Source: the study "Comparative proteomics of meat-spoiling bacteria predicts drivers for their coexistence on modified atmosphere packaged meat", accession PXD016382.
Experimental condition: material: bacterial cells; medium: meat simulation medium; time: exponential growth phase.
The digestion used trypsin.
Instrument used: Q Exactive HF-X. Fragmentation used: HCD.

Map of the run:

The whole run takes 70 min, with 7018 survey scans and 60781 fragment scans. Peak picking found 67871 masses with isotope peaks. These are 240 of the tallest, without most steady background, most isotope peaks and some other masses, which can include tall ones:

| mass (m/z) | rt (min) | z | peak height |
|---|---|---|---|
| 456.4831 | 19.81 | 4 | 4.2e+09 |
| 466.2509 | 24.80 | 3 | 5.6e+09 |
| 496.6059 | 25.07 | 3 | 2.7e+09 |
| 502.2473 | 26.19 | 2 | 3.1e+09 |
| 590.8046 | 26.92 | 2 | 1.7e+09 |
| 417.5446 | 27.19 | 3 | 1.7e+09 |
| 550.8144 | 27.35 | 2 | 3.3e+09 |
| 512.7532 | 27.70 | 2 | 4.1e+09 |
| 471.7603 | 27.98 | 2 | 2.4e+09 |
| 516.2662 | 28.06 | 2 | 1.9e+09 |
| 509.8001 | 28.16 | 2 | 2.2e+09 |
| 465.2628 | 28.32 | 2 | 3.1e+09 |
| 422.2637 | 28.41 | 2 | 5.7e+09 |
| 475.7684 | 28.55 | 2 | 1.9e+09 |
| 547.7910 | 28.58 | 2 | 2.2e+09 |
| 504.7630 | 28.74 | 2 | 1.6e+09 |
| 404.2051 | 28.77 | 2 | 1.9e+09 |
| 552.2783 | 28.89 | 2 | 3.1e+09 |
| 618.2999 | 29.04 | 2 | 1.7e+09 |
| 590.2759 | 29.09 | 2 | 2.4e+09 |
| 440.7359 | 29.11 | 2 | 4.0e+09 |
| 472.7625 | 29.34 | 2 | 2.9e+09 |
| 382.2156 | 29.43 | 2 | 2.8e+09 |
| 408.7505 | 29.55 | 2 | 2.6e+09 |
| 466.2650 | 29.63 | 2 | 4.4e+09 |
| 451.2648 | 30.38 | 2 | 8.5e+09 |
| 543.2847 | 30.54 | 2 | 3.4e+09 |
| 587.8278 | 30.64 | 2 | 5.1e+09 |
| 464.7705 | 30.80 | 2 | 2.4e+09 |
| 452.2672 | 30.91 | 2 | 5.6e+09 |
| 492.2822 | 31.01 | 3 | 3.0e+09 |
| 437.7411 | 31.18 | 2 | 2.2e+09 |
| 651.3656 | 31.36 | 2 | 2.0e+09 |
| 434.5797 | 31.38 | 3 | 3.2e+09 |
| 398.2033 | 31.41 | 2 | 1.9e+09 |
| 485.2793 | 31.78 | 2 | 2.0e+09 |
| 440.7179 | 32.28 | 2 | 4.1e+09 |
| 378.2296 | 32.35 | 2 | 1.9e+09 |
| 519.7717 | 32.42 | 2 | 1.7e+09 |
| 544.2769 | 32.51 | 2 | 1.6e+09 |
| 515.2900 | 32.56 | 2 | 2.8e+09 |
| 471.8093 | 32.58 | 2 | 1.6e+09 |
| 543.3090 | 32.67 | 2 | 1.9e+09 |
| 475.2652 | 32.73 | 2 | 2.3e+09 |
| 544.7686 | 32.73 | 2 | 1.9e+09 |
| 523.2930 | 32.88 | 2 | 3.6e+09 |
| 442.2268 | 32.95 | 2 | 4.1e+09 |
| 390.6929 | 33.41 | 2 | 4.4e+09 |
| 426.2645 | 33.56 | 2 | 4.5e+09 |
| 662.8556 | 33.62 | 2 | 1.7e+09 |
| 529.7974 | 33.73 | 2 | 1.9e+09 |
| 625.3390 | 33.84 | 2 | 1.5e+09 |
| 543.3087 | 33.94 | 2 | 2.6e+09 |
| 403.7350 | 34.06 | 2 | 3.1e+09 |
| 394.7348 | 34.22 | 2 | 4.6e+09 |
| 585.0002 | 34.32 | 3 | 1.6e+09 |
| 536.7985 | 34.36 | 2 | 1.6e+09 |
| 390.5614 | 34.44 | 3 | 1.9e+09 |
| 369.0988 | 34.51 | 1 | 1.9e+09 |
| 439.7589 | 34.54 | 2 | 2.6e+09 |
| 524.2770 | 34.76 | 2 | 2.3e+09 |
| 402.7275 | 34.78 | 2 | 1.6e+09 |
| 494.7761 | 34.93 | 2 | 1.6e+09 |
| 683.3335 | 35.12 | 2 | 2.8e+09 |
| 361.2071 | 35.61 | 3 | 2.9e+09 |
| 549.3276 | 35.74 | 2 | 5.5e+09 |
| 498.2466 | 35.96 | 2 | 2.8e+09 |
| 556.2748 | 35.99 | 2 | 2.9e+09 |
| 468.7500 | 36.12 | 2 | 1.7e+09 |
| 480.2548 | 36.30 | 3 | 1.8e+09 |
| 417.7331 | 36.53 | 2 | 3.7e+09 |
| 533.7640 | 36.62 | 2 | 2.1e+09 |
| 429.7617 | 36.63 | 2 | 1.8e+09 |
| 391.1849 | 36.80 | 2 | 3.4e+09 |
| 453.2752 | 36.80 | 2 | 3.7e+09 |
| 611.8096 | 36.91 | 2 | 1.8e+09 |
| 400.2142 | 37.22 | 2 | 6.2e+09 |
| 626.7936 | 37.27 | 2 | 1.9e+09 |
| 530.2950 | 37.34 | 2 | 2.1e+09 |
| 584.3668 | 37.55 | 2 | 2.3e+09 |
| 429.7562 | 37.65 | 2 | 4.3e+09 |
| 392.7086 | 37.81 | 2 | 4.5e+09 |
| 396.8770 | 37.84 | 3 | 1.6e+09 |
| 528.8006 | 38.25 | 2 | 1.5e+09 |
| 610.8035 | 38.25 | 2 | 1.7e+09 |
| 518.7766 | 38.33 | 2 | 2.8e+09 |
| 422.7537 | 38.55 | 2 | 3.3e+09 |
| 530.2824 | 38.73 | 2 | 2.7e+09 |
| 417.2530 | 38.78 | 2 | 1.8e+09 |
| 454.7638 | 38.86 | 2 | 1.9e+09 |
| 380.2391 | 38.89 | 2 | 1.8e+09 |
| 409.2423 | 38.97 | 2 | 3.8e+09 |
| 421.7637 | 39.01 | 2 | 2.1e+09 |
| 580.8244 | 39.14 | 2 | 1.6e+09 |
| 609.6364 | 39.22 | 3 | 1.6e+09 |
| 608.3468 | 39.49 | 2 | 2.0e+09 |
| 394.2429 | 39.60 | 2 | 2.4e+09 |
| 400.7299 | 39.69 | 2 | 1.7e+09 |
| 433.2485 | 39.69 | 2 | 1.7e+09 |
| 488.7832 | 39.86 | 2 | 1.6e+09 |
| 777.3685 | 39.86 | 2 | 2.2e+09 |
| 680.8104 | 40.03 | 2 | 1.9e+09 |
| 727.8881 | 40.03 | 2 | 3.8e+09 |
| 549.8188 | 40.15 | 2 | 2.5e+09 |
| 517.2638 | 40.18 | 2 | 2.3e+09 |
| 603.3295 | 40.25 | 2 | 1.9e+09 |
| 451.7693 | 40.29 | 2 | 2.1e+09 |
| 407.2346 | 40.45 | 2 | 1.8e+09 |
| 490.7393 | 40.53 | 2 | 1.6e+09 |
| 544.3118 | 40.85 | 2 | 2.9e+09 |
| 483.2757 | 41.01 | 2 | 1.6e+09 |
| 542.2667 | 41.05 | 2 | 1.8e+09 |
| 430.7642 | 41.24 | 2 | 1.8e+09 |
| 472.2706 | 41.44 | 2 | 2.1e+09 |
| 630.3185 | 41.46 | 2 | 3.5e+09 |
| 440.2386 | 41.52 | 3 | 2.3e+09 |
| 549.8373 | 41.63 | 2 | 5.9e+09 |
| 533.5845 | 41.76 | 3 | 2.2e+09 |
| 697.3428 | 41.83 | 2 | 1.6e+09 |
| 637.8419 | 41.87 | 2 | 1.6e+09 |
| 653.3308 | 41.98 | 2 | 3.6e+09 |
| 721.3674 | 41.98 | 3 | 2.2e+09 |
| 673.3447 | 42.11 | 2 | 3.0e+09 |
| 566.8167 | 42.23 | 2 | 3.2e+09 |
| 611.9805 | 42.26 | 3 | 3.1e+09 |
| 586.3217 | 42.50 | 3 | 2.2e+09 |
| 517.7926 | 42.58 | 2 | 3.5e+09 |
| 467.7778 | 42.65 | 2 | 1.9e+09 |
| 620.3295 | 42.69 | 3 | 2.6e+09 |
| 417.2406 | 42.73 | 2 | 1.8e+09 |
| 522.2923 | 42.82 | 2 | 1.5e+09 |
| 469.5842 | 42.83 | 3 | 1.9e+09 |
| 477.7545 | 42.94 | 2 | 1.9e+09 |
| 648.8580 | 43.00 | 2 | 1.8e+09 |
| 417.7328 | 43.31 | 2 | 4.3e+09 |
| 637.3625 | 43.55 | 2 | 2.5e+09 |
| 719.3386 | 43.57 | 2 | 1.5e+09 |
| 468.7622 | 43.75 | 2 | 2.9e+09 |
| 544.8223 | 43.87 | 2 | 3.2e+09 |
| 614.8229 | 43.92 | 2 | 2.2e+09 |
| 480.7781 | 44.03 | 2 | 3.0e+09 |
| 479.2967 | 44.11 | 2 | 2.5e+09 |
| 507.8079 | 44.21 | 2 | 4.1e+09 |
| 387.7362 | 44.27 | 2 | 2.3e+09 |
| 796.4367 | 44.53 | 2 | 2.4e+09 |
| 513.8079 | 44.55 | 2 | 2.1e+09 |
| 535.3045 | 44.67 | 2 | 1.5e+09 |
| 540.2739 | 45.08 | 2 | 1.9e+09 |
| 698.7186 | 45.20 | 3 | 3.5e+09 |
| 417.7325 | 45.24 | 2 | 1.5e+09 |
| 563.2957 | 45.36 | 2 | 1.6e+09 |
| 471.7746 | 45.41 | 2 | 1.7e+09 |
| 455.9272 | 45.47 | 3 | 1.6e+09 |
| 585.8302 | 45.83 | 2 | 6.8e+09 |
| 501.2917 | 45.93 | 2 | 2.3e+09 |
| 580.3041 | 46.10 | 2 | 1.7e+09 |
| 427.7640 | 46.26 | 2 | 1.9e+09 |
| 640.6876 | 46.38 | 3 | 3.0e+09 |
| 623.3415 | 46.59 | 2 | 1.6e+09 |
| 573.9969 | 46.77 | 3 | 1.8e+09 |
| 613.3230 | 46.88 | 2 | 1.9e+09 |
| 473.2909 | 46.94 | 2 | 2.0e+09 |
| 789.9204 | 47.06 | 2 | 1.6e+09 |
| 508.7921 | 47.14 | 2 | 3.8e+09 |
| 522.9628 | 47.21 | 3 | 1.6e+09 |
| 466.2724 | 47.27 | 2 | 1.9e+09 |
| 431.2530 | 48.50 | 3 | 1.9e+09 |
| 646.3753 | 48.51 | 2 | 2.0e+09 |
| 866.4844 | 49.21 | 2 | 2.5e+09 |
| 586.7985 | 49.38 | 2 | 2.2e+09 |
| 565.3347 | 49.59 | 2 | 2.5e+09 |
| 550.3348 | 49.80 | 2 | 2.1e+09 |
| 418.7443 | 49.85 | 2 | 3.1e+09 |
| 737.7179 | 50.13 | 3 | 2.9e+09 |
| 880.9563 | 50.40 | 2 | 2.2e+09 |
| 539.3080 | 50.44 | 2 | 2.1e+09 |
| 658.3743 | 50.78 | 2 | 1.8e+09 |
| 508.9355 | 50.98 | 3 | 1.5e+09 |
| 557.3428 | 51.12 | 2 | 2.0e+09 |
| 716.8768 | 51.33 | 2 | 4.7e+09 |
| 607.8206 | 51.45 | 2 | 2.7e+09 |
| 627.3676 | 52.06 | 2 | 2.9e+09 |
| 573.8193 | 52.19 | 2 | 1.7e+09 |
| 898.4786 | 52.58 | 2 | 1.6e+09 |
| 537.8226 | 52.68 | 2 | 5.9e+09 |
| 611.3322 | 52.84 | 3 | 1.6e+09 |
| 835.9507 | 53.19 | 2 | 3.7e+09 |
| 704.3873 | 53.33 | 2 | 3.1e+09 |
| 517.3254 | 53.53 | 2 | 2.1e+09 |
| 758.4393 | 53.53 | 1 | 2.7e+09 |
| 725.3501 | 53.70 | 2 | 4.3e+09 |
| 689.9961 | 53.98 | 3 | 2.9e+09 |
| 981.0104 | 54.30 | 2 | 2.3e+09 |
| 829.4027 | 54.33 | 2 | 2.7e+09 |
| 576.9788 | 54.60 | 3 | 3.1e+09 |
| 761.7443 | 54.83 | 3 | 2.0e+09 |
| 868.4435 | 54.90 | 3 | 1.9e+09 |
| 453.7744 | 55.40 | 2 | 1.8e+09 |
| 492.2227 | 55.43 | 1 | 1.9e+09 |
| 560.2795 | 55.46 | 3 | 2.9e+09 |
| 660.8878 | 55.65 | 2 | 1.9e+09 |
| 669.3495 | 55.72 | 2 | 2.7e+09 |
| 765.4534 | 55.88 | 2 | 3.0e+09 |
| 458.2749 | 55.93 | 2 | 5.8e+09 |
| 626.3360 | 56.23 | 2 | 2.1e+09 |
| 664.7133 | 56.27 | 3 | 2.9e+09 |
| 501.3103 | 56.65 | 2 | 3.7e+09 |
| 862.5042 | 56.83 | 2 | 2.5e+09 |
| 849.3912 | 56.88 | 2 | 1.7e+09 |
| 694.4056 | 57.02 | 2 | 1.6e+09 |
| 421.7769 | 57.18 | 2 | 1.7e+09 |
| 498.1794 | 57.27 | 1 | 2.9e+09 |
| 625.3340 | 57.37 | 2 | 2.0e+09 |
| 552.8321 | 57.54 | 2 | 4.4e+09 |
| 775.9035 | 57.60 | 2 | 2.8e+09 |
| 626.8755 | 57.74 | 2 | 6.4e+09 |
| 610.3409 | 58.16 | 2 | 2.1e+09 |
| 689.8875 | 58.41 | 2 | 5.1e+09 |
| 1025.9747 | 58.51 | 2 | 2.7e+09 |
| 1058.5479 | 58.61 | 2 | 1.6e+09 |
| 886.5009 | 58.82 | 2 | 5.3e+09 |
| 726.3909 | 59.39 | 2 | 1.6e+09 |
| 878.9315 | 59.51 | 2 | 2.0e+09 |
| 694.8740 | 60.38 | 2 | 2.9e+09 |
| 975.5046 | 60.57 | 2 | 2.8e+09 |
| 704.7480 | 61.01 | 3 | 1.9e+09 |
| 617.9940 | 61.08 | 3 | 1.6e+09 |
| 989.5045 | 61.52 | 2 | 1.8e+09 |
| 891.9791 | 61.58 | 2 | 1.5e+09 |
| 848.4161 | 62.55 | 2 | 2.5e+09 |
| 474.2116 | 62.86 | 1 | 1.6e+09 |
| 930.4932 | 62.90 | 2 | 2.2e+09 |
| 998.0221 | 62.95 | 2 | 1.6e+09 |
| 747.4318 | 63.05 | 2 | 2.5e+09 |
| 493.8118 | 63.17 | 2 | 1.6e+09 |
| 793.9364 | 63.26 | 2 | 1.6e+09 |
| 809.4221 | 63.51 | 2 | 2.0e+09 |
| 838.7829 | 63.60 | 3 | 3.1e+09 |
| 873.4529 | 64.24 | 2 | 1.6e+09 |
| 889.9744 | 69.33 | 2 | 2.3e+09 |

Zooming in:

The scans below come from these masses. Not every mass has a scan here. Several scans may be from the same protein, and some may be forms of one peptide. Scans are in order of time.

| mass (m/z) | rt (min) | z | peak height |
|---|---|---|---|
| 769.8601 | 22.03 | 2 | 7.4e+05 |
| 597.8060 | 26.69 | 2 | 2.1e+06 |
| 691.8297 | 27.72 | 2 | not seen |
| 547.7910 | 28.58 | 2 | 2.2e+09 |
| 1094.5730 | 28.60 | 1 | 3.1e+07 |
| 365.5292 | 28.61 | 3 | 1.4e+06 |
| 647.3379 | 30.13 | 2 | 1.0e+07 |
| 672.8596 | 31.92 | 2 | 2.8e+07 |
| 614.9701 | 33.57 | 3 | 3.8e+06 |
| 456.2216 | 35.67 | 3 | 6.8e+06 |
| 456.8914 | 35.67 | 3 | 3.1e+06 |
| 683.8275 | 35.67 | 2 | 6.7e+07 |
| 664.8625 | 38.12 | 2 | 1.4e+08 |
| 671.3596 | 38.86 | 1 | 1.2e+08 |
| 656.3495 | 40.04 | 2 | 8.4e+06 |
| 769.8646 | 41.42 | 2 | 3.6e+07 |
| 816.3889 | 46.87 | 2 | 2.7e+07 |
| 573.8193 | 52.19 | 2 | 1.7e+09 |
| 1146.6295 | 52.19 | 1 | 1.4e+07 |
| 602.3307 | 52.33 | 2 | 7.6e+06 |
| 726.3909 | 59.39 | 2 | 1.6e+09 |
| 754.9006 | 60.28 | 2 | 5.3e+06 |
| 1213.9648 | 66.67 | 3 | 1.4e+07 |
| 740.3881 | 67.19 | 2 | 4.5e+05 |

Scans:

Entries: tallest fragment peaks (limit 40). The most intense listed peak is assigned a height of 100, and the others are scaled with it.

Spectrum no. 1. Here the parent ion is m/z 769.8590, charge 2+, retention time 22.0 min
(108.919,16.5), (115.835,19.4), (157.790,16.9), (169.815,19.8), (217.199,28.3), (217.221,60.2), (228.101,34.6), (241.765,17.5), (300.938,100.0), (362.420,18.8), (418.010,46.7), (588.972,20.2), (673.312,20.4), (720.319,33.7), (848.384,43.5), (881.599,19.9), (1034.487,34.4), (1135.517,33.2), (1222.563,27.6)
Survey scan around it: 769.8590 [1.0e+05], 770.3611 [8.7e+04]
Ions assigned:
ion	m/z
y6	720.32
y7 +Q	848.38
y9 +SV	1034.49
y10 +T	1135.52
y11 +S	1222.56
b3-H2O	228.10
b8-H2O	673.31
Candidate: ASSASTSVQDTNNEK (high)

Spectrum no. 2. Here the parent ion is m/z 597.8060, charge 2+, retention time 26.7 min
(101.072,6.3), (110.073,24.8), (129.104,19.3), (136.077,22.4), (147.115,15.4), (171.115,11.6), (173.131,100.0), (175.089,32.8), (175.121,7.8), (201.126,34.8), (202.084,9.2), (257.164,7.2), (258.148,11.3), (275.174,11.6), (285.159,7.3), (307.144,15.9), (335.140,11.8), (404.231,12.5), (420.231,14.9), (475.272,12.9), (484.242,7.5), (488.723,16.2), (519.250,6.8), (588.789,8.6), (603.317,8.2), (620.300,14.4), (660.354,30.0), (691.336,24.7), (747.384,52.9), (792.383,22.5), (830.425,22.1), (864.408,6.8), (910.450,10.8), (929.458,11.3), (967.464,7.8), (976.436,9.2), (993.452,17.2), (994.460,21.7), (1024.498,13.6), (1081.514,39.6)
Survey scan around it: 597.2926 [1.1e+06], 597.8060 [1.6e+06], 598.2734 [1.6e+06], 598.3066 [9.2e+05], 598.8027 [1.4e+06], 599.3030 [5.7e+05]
Ions assigned:
ion	m/z
y1 +R	175.12
y4 +GAT	404.23
y5 +A	475.27
y7 +GQ	660.35
y8 +S	747.38
y9 +Y	910.45
y10 +G	967.46
y10^2	484.24
y11 +G	1024.50
y12 +G	1081.51
b2 +IG	171.12
b4 +GG	285.16
a4	257.16
internal GGGY	335.14
imm. Q	101.07
imm. Y	136.08
Candidate: IGGGYSGQAGATR (very high)

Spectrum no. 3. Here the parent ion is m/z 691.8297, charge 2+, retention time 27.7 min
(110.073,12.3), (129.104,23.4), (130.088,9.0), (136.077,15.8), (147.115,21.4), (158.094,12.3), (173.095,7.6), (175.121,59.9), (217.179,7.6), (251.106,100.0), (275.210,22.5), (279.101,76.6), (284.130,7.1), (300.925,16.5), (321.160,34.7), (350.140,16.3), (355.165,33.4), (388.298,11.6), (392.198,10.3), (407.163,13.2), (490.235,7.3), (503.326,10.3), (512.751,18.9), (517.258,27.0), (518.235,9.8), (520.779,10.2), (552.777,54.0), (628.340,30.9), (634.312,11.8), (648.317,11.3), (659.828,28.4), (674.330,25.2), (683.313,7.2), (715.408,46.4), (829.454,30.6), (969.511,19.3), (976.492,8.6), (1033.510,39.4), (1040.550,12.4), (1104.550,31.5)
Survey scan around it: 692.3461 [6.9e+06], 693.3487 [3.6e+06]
Ions assigned:
ion	m/z
y1 +K	147.12
y2 +K	275.21
y3 +I	388.30
y4 +D	503.33
y6 +PD	715.41
y7 +N	829.45
y8 +M(ox)	976.49
y9 +G	1033.51
y9^2	517.26
y10 +A	1104.55
y10^2	552.78
y11^2 +Y	634.31
b2 +DY	279.10
b3 +A	350.14
b4 +G	407.16
y1-H2O	129.10
y1-NH3	130.09
y9-CH4SO	969.51
y10-CH4SO	1040.55
y10-CH4SO^2	520.78
a2	251.11
prec-CH4SO^2	659.83
prec-NH3^2	683.31
imm. Y	136.08
Candidate: DYAGM(ox)NPDDIKK (high)

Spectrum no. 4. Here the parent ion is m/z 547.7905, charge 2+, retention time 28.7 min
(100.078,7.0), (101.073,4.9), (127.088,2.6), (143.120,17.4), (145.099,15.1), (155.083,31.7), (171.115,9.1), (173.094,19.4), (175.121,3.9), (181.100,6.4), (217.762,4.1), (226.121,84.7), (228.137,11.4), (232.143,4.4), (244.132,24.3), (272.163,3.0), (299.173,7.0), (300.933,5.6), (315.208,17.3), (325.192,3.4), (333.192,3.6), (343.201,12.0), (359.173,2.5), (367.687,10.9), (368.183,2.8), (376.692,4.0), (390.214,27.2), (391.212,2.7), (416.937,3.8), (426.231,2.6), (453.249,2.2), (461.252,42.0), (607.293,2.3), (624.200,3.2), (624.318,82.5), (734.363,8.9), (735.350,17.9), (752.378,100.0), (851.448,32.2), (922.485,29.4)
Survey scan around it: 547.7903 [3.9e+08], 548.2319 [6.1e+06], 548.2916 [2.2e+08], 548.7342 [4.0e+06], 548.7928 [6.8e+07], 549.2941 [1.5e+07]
Ions assigned:
ion	m/z
y1 +R	175.12
y2 +G	232.14
y3 +T	333.19
y4 +G	390.21
y5 +A	461.25
y6 +Y	624.32
y7 +Q	752.38
y7^2	376.69
y8 +V	851.45
y8^2	426.23
y9 +A	922.49
b2 +AT	173.09
b3 +A	244.13
b4 +V	343.20
y6-NH3	607.29
y7-H2O	734.36
y7-NH3	735.35
y7-H2O^2	367.69
y7-NH3^2	368.18
b2-H2O	155.08
b3-H2O	226.12
b4-H2O	325.19
b5-H2O	453.25
a2	145.10
a4	315.21
internal AV-CO	143.12
internal AV	171.12
internal VQ	228.14
internal TAV	272.16
internal AVQ	299.17
imm. Q	101.07
Candidate: ATAVQYAGTGR (very high)

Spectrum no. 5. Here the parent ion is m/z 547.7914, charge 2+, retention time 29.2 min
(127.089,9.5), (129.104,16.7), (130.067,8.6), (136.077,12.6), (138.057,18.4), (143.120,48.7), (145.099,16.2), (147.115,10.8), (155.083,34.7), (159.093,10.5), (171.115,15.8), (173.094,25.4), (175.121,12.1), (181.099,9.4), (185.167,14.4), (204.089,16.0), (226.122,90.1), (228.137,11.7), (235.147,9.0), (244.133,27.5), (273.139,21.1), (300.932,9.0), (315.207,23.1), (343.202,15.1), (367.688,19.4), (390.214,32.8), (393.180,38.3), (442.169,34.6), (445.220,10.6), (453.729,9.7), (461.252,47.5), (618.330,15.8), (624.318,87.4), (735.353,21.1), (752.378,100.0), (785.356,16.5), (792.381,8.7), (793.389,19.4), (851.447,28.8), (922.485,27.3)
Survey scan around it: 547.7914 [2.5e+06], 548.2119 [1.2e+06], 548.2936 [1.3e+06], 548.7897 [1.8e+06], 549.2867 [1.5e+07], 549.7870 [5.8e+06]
Same precursor as scan 4 and at about the same time. Recurring here: that scan's b4, y1, y4, y5, y6, y7, y8 and y9.
Ions assigned:
ion	m/z
y1 +R	175.12
y4 +GTG	390.21
y5 +A	461.25
y6 +Y	624.32
y7 +Q	752.38
y8 +V	851.45
y9 +A	922.49
b2 +AT	173.09
b3 +A	244.13
b4 +V	343.20
y7-NH3	735.35
y7-H2O^2	367.69
b2-H2O	155.08
b3-H2O	226.12
a2	145.10
a4	315.21
internal AV-CO	143.12
internal AV	171.12
internal VQ	228.14
internal YAGT	393.18
imm. Y	136.08
Candidate: ATAVQYAGTGR (very high)

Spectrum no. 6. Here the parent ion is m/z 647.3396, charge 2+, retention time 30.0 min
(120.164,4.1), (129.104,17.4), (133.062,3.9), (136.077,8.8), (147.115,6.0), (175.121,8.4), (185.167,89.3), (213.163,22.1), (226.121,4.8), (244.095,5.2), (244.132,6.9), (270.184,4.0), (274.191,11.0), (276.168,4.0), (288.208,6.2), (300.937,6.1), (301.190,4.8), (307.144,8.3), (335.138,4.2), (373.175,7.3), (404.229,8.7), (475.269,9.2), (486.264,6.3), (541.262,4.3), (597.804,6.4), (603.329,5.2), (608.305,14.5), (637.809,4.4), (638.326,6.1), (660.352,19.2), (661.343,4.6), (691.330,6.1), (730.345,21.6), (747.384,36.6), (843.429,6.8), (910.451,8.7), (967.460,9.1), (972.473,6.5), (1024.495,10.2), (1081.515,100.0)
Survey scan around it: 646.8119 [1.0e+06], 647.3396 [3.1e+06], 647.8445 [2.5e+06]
Relative to scan 2, this peptide measures about 99.07 Da heavier. The peaks in common include that scan's y1, y4, y5, y7, y8, y9, y11 and y12. Moved by the same mass: scan 2's b2 to 270.18 (b3 here).
Ions assigned:
ion	m/z
y1 +R	175.12
y2 +T	276.17
y4 +GA	404.23
y5 +A	475.27
y6 +Q	603.33
y7 +G	660.35
y8 +S	747.38
y9 +Y	910.45
y11 +GG	1024.50
y12 +G	1081.52
y12^2	541.26
y13^2 +I	597.80
b2 +VI	213.16
b3 +G	270.18
a2	185.17
internal GGGY	335.14
imm. Y	136.08
Candidate: VIGGGYSGQAGATR (very high)

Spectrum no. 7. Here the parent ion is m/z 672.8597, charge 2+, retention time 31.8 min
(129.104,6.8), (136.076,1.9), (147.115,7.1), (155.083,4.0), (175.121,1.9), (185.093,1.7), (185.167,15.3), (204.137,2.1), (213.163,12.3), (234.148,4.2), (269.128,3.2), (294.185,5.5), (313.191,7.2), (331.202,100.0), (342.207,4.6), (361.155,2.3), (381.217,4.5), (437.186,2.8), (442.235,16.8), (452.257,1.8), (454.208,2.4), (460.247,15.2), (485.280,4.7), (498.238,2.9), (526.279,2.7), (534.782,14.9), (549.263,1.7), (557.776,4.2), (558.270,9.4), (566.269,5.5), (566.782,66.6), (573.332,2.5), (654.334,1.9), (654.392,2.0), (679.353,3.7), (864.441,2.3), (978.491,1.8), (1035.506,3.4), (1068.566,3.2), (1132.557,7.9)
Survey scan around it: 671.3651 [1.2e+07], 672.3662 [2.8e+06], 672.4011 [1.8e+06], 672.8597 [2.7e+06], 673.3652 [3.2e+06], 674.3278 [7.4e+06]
Ions assigned:
ion	m/z
y1 +K	147.12
y2 +G	204.14
y5 +TM(ox)N	566.27
y6 +I	679.35
y8 +GQ	864.44
y10 +GN	1035.51
y11 +P	1132.56
y11^2	566.78
b2 +LV	213.16
y1-H2O	129.10
y11-CH4SO^2	534.78
y11-H2O^2	557.78
y11-NH3^2	558.27
a2	185.17
internal PGN	269.13
internal PGNGQ	454.21
Candidate: LVPGNGQITM(ox)NGK (very high)

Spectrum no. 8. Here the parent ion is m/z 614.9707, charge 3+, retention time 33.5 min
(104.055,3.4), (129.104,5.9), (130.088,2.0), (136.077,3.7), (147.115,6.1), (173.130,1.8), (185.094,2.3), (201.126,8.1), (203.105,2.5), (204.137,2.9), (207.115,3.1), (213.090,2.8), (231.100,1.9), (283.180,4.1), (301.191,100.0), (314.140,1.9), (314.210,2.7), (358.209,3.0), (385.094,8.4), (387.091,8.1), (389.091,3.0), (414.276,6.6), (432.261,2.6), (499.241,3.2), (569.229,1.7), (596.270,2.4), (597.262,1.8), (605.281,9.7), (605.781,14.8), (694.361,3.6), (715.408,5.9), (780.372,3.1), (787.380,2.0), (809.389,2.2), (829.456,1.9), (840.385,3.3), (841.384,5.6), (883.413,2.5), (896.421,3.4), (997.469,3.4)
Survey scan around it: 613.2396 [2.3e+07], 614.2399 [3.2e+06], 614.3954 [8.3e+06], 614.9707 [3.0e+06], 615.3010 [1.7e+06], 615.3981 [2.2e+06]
Against scan 3, this peptide measures about 460.25 Da heavier. The peaks in common include scan 3's y1, y6 and y7.
Ions assigned:
ion	m/z
y1 +K	147.12
y6	715.41
y6^2	358.21
y7 +N	829.46
y1-NH3	130.09
b15-NH3^2	840.39
a2	207.12
imm. M	104.06
imm. Y	136.08
Candidate: AYNKDYAGMNPDDIKK (low)

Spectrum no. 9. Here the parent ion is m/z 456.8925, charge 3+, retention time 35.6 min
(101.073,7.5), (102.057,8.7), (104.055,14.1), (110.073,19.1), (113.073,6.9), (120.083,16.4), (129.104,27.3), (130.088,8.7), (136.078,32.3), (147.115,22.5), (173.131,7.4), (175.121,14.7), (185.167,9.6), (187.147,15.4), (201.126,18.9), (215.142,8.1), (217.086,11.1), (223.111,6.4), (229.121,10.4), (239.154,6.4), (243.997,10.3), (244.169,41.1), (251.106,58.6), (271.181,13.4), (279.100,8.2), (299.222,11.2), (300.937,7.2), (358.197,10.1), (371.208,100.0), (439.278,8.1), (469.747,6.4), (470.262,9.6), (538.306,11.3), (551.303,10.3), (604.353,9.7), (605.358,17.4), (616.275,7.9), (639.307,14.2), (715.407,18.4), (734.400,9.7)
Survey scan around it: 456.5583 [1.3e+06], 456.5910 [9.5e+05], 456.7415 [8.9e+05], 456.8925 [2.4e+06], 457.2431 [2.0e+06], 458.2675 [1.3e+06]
Ions assigned:
ion	m/z
y1 +K	147.12
y6	715.41
y6^2	358.20
b2 +DY	279.10
y1-NH3	130.09
a2	251.11
imm. M	104.06
imm. Y	136.08
Candidate: DYAGMNPDDIKK isolated at M+2 (very low); else DESVHGTYIGYK (very low)
The evidence is split between these peptides.

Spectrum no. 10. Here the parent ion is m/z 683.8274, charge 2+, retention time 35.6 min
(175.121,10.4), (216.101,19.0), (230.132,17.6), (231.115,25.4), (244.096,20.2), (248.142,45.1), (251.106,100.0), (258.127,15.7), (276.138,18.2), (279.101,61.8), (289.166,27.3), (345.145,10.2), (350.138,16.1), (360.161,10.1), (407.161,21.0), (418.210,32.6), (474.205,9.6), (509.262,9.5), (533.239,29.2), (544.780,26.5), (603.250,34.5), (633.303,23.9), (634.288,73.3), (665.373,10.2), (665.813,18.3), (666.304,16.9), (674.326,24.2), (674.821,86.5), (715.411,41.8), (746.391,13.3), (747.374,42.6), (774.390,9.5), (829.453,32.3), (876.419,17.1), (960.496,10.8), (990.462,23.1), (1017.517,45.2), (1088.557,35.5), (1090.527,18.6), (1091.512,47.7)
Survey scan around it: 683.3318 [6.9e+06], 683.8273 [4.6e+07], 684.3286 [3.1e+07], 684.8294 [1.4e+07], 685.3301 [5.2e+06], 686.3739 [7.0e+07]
Relative to scan 3, the neutral mass is about 16.00 Da lighter. Shared peaks include that scan's b2, b3, b4, y6 and y7. Moved by the same mass, divided by the ion's charge: that scan's y8 to 960.50, y9 to 1017.52, y9^2 to 509.26, y10 to 1088.56, y10^2 to 544.78.
Ions assigned:
ion	m/z
y6	715.41
y7 +N	829.45
y8 +M	960.50
y9 +G	1017.52
y9^2	509.26
y10 +A	1088.56
y10^2	544.78
b2 +DY	279.10
b3 +A	350.14
b4 +G	407.16
a2	251.11
prec-H2O^2	674.82
Candidate: DYAGMNPDDIKK (high)
Another precursor seems to contribute: QFTNEITNENR, 2+, precursor 683.33. Ions: y1 175.12, b2 276.14, y2 289.17, y3 418.21, y5 633.30, y6 746.39, y9 1090.53

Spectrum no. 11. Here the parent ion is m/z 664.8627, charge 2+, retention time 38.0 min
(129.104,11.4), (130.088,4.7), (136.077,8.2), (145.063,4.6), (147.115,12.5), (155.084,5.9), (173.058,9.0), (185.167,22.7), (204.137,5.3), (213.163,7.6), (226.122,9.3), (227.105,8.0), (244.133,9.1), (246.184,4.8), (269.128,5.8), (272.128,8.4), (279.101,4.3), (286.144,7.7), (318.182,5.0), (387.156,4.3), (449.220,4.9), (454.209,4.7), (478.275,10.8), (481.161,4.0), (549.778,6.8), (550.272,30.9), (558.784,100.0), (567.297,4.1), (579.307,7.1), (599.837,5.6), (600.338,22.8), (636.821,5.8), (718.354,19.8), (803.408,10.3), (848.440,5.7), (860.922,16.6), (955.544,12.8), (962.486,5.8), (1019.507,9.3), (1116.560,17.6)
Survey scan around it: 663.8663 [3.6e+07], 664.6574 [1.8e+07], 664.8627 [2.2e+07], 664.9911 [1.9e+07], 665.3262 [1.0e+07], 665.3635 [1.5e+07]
Relative to scan 7, this peptide measures about 15.99 Da lighter. Shared peaks include scan 7's b2, y1 and y2. Moved by the same mass, divided by the ion's charge: that scan's y5 to 550.27, y8 to 848.44, y10 to 1019.51, y11 to 1116.56, y11^2 to 558.78.
Ions assigned:
ion	m/z
y1 +K	147.12
y2 +G	204.14
y3 +N	318.18
y4 +M	449.22
y5 +T	550.27
y8 +GQI	848.44
y9 +N	962.49
y10 +G	1019.51
y11 +P	1116.56
y11^2	558.78
b2 +LV	213.16
y1-H2O	129.10
y1-NH3	130.09
y11-H2O^2	549.78
a2	185.17
internal PG	155.08
internal PGN	269.13
internal PGNGQ	454.21
internal PGNGQI	567.30
Candidate: LVPGNGQITMNGK (very high)

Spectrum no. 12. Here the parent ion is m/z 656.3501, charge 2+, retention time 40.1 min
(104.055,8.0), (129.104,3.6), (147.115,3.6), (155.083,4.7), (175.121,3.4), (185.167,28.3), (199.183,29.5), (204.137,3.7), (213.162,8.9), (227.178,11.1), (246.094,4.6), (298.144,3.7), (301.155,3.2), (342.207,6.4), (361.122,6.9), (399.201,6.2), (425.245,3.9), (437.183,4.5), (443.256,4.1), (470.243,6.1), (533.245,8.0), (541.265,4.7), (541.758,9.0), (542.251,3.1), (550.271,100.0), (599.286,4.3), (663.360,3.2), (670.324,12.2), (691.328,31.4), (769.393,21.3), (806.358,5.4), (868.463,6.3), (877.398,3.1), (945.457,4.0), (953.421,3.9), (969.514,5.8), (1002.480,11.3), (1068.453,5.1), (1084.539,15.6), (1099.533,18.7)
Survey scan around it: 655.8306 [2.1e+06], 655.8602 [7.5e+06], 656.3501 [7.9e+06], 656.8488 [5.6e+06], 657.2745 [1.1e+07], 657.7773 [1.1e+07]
Against scan 11, the neutral mass is about 17.03 Da lighter. Recurring here: that scan's b2, y1 and y2. Moved by the same mass: that scan's y3 to 301.16, y5 to 533.25, y9 to 945.46, y10 to 1002.48, y11 to 1099.53.
Ions assigned:
ion	m/z
y1 +K	147.12
y2 +G	204.14
y3 +N(-nh3)	301.16
y5 +TM	533.25
y9	945.46
y10 +G	1002.48
y11 +P	1099.53
y11^2	550.27
b2 +LV	213.16
y1-H2O	129.10
y11-H2O^2	541.27
y11-NH3^2	541.76
a2	185.17
internal PG	155.08
imm. M	104.06
Candidate: LVPGNGQITMN(-nh3)GK (moderate)

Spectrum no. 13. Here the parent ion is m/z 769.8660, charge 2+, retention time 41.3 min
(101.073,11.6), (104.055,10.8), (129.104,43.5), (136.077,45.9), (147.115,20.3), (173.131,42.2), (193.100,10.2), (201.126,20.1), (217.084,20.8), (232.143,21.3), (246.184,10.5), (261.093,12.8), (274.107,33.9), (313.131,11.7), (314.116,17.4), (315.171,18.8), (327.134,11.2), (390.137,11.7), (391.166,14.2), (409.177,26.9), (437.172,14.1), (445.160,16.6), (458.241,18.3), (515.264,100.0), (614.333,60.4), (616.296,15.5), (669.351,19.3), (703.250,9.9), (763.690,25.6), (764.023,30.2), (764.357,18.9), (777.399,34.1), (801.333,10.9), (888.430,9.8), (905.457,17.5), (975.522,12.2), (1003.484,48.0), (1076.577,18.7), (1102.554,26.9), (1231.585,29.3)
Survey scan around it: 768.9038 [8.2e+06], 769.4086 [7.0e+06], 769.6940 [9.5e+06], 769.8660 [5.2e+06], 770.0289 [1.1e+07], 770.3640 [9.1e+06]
Ions assigned:
ion	m/z
y1 +K	147.12
y2 +V	246.18
y8	1003.48
y9 +V	1102.55
b2 +TD	217.08
b3 +G	274.11
b4 +Y	437.17
y1-H2O	129.10
a4	409.18
imm. Y	136.08
Candidate: TDGYVSNYYETVK (very high)
Another precursor seems to contribute: QWM(ox)EEVKEPNDQYVGPEGR, 3+, precursor 769.70. Ions: y2 232.14, y4 458.24, y5 515.26, y6 614.33, y7 777.40, y8 905.46, y11 1231.59

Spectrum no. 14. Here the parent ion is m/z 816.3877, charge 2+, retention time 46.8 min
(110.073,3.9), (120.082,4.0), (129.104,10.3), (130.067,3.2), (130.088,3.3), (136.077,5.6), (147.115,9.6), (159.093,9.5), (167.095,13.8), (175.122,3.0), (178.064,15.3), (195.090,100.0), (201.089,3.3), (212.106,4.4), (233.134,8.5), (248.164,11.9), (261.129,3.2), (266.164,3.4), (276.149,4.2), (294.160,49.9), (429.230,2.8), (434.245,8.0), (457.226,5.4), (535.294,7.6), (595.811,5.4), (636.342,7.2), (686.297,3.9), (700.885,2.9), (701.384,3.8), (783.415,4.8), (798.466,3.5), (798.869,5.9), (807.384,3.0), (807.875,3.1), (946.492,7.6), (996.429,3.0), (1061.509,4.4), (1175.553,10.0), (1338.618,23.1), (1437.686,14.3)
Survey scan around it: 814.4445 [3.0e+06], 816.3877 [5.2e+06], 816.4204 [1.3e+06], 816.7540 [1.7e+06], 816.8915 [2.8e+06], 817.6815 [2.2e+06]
Ions assigned:
ion	m/z
y1 +K	147.12
y2 +T	248.16
y3 +W	434.25
y4 +T	535.29
y5 +T	636.34
y6 +F	783.42
y8 +DY	1061.51
y9 +N	1175.55
y10 +Y	1338.62
y11 +V	1437.69
b2 +GH	195.09
b3 +V	294.16
b4 +Y	457.23
b6 +ND	686.30
b8 +YF	996.43
y1-H2O	129.10
y1-NH3	130.09
b3-H2O	276.15
a2	167.10
a3	266.16
a4	429.23
prec-H2O^2	807.38
prec-NH3^2	807.88
imm. H	110.07
imm. F	120.08
imm. Y	136.08
imm. W	159.09
Candidate: GHVYNDYFTTWTK (very high)

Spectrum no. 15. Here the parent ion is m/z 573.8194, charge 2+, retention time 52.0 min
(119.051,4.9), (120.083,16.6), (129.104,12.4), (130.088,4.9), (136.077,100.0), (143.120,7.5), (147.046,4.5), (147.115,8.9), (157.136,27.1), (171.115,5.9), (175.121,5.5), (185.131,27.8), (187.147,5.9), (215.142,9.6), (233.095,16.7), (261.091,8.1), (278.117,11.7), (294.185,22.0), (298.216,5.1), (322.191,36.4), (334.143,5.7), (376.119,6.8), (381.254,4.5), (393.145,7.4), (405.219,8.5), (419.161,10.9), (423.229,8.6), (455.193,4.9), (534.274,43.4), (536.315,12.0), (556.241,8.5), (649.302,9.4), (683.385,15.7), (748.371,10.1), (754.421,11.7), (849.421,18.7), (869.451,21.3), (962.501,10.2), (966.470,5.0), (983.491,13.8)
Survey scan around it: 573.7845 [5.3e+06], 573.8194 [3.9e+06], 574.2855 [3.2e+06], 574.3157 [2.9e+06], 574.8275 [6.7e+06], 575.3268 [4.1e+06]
Ions assigned:
ion	m/z
y1 +R	175.12
y2 +F	322.19
y4 +PD	534.27
y5 +D	649.30
y6 +V	748.37
y7 +T	849.42
y8 +L	962.50
b2 +AL	185.13
b3 +L	298.22
b4-H2O	381.25
a2	157.14
imm. F	120.08
Candidate: ALLTVDPDFR (very high)
Another precursor seems to contribute: YNDAFLEFK, 2+, precursor 573.79. Ions: y1 147.12, b2 278.12, y2 294.19, b3 393.15, y3 423.23, y4 536.32, y5 683.39, y6 754.42, y7 869.45, y8 983.49

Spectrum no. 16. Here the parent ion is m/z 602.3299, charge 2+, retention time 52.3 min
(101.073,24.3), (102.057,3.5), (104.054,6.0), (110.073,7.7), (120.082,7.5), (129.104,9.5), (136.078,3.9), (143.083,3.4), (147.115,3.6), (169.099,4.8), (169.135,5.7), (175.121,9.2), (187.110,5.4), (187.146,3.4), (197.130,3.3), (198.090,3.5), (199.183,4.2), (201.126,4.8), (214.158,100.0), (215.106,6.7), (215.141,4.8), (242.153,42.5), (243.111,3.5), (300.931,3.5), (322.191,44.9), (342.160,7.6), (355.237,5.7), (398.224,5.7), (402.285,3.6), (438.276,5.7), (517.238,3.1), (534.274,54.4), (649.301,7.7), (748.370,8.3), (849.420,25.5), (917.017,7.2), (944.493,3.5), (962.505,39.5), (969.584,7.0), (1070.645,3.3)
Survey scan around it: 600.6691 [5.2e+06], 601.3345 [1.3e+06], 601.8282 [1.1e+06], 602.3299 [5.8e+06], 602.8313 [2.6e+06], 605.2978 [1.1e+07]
Relative to scan 15, the neutral mass is about 57.02 Da heavier. Shared peaks include scan 15's y1, y2, y4, y5, y6, y7 and y8. Shifted by that mass: that scan's b2 to 242.15, b3 to 355.24.
Ions assigned:
ion	m/z
y1 +R	175.12
y2 +F	322.19
y4 +PD	534.27
y5 +D	649.30
y6 +V	748.37
y7 +T	849.42
y8 +L	962.51
b2 +(cam)-AL	242.15
b3 +L	355.24
y8-H2O	944.49
b4-H2O	438.28
a1	101.07
a2	214.16
internal VD-CO	187.11
internal LT-CO	187.15
internal LT-H2O	197.13
internal TV	201.13
internal VD	215.11
internal LT	215.14
imm. F	120.08
Candidate: (cam)-ALLTVDPDFR (moderate)

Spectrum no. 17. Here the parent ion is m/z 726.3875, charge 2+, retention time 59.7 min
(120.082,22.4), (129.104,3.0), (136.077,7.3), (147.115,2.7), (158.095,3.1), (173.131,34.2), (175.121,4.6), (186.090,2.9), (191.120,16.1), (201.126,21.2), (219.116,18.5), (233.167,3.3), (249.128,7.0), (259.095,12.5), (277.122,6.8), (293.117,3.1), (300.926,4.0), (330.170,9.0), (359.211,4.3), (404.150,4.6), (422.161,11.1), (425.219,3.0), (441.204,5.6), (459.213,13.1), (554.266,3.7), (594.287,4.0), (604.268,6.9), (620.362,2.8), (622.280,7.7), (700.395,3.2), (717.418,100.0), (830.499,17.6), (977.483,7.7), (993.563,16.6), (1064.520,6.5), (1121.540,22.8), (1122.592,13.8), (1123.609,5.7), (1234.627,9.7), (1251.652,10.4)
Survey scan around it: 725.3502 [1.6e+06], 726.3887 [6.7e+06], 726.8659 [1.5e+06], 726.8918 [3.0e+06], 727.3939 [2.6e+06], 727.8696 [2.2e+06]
Ions assigned:
ion	m/z
y1 +R	175.12
y5	620.36
y6 +P	717.42
y6^2	359.21
y7 +I	830.50
y8 +Y	993.56
y10 +EE	1251.65
b2 +SI	201.13
b3 +E	330.17
b4 +E	459.21
b5 +Y	622.28
y1-NH3	158.10
y10-NH3	1234.63
b4-H2O	441.20
b5-H2O	604.27
a2	173.13
a5	594.29
internal AN	186.09
internal FA-CO	191.12
internal FA	219.12
internal EE	259.10
internal EY	293.12
internal EEY-H2O	404.15
internal EEY	422.16
imm. F	120.08
imm. Y	136.08
Candidate: SIEEYIPFANLR (very high)

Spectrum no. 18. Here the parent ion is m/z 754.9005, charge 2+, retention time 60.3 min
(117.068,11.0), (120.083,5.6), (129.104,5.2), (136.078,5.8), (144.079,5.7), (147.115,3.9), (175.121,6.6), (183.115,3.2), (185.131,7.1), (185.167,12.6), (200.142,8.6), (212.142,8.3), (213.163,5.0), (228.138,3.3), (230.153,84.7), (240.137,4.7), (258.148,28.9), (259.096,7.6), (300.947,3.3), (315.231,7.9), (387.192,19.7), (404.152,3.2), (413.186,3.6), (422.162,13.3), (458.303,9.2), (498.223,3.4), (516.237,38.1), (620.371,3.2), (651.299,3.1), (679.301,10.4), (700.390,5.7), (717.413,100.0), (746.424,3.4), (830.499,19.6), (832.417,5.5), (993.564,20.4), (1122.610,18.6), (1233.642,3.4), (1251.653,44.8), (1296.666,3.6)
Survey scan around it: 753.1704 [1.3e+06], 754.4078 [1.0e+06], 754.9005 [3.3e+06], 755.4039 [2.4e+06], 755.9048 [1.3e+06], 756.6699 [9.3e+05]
Against scan 17, this peptide measures about 57.03 Da heavier. Shared peaks include scan 17's y1, y6, y7, y8 and y10. Shifted by that mass: that scan's b2 to 258.15, b3 to 387.19, b4 to 516.24, b5 to 679.30.
Ions assigned:
ion	m/z
y1 +R	175.12
y6	717.41
y7 +I	830.50
y8 +Y	993.56
y9 +E	1122.61
y10 +E	1251.65
b2 +(cam)-SI	258.15
b3 +E	387.19
b4 +E	516.24
b5 +Y	679.30
y6-NH3	700.39
y10-H2O	1233.64
b2-H2O	240.14
b4-H2O	498.22
a1	117.07
a2	230.15
internal NL-CO	200.14
internal NL	228.14
internal EE	259.10
internal EEY-H2O	404.15
internal EEY	422.16
imm. F	120.08
imm. Y	136.08
Candidate: (cam)-SIEEYIPFANLR (moderate)

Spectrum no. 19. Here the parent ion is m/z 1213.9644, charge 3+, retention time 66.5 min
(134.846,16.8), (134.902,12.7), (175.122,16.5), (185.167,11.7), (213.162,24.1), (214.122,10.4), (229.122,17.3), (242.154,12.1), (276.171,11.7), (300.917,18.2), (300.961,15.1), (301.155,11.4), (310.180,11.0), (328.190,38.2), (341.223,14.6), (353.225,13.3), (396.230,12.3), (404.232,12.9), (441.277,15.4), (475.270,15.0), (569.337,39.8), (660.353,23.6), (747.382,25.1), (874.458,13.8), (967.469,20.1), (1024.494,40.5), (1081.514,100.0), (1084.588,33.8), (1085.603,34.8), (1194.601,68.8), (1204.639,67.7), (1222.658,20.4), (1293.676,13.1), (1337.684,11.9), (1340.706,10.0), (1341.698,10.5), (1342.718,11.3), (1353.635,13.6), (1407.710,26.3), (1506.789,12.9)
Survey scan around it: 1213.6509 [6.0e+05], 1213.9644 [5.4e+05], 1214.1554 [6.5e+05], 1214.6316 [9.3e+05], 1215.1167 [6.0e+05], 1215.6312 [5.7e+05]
Compared with scan 6, the neutral mass is about 2346.21 Da heavier. The peaks in common include that scan's y1, y2, y4, y5, y7, y8, y11 and y12.
Ions assigned:
ion	m/z
y1 +R	175.12
y2 +T	276.17
y4 +GA	404.23
y5 +A	475.27
y7 +GQ	660.35
y8 +S	747.38
y10 +GY	967.47
y11 +G	1024.49
y12 +G	1081.51
y13 +I	1194.60
y14 +V	1293.68
y15 +N	1407.71
y16 +V	1506.79
b2 +EV	229.12
b3 +V	328.19
b4 +L	441.28
b5 +Q	569.34
b3-H2O	310.18
b12-H2O	1341.70
internal VL-CO	185.17
internal VL	213.16
internal VN	214.12
internal LQ	242.15
internal AGAT	301.16
internal VLQ	341.22
Candidate: EVVLQPFNTTETLGNYDVLVNVIGGGYSGQAGATR (very high)

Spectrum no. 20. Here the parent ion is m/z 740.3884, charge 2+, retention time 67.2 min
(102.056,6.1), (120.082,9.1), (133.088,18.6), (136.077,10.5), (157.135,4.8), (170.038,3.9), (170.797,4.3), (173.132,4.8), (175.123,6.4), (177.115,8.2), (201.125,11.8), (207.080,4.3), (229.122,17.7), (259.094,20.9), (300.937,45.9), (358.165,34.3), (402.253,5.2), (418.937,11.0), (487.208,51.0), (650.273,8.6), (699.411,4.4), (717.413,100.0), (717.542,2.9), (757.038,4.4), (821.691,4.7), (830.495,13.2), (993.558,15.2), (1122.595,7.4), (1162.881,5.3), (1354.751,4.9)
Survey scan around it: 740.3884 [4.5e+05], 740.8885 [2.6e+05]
Compared with scan 17, the neutral mass is about 28.00 Da heavier. Shared peaks include that scan's y1, y6, y7 and y8. Moved by the same mass: that scan's b2 to 229.12, b3 to 358.17, b4 to 487.21, b5 to 650.27.
Ions assigned:
ion	m/z
y1 +R	175.12
y3 +NL	402.25
y6 +PFA	717.41
y7 +I	830.50
y8 +Y	993.56
y9 +E	1122.60
b2 +(fo)-SI	229.12
b3 +E	358.17
b4 +E	487.21
b5 +Y	650.27
a2	201.13
internal EE	259.09
imm. E	102.06
imm. F	120.08
imm. Y	136.08
Candidate: (fo)-SIEEYIPFANLR (moderate); else S(fo)IEEYIPFANLR (very low)
The site of the modification is ambiguous.

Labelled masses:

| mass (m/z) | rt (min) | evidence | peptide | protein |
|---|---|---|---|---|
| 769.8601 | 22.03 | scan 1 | ASSASTSVQDTNNEK | Uncharacterized protein (A0ABM9V911) |
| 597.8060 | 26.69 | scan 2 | IGGGYSGQAGATR | rpsI |
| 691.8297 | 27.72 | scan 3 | DYAGM(ox)NPDDIKK | Uncharacterized protein (A0ABM9V911) |
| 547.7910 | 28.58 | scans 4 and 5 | ATAVQYAGTGR | rpsI |
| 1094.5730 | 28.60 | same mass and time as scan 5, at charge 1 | ATAVQYAGTGR | rpsI |
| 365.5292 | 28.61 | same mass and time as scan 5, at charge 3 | ATAVQYAGTGR | rpsI |
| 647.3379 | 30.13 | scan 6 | VIGGGYSGQAGATR | rpsI |
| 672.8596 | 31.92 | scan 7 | LVPGNGQITM(ox)NGK | rpsI |
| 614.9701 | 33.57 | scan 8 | AYNKDYAGMNPDDIKK (uncertain) | Uncharacterized protein (A0ABM9V911), if the peptide is right |
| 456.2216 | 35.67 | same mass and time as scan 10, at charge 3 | DYAGMNPDDIKK | Uncharacterized protein (A0ABM9V911) |
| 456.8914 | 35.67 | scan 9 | DYAGMNPDDIKK isolated at M+2 (only a guess) | Uncharacterized protein (A0ABM9V911), if the peptide is right |
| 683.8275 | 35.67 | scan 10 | DYAGMNPDDIKK | Uncharacterized protein (A0ABM9V911) |
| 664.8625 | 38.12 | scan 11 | LVPGNGQITMNGK | rpsI |
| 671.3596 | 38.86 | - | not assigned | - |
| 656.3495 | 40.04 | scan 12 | LVPGNGQITMN(-nh3)GK (uncertain) | rpsI, if the peptide is right |
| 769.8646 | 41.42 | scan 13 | TDGYVSNYYETVK | Uncharacterized protein (A0ABM9V911) |
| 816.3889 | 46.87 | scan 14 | GHVYNDYFTTWTK | Uncharacterized protein (A0ABM9V911) |
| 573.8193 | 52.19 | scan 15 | ALLTVDPDFR | rpsI |
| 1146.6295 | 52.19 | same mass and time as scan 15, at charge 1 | ALLTVDPDFR | rpsI |
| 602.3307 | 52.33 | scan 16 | (cam)-ALLTVDPDFR (uncertain) | rpsI, if the peptide is right |
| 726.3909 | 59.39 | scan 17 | SIEEYIPFANLR | rpsI |
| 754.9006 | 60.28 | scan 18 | (cam)-SIEEYIPFANLR (uncertain) | rpsI, if the peptide is right |
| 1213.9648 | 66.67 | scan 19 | EVVLQPFNTTETLGNYDVLVNVIGGGYSGQAGATR | rpsI |
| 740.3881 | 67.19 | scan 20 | (fo)-SIEEYIPFANLR (site uncertain) | rpsI |

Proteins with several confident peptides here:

- Scans 1, 3, 10, 13 and 14: 4 peptides of Uncharacterized protein (C122C_1769, A0ABM9V911). These scans cover residues 49-63, 74-86, 139-151 and 156-167 of its 167 residues. Scans 8 and 9 may belong here too.
- Scans 2, 4, 5, 6, 7, 11, 15, 17, 19 and 20: 7 peptides of Small ribosomal subunit protein uS9 (rpsI, A0AB35FZT5). These scans cover residues 2-12, 22-81 and 87-96 of its 131 residues. Scans 12, 16 and 18 may belong here too.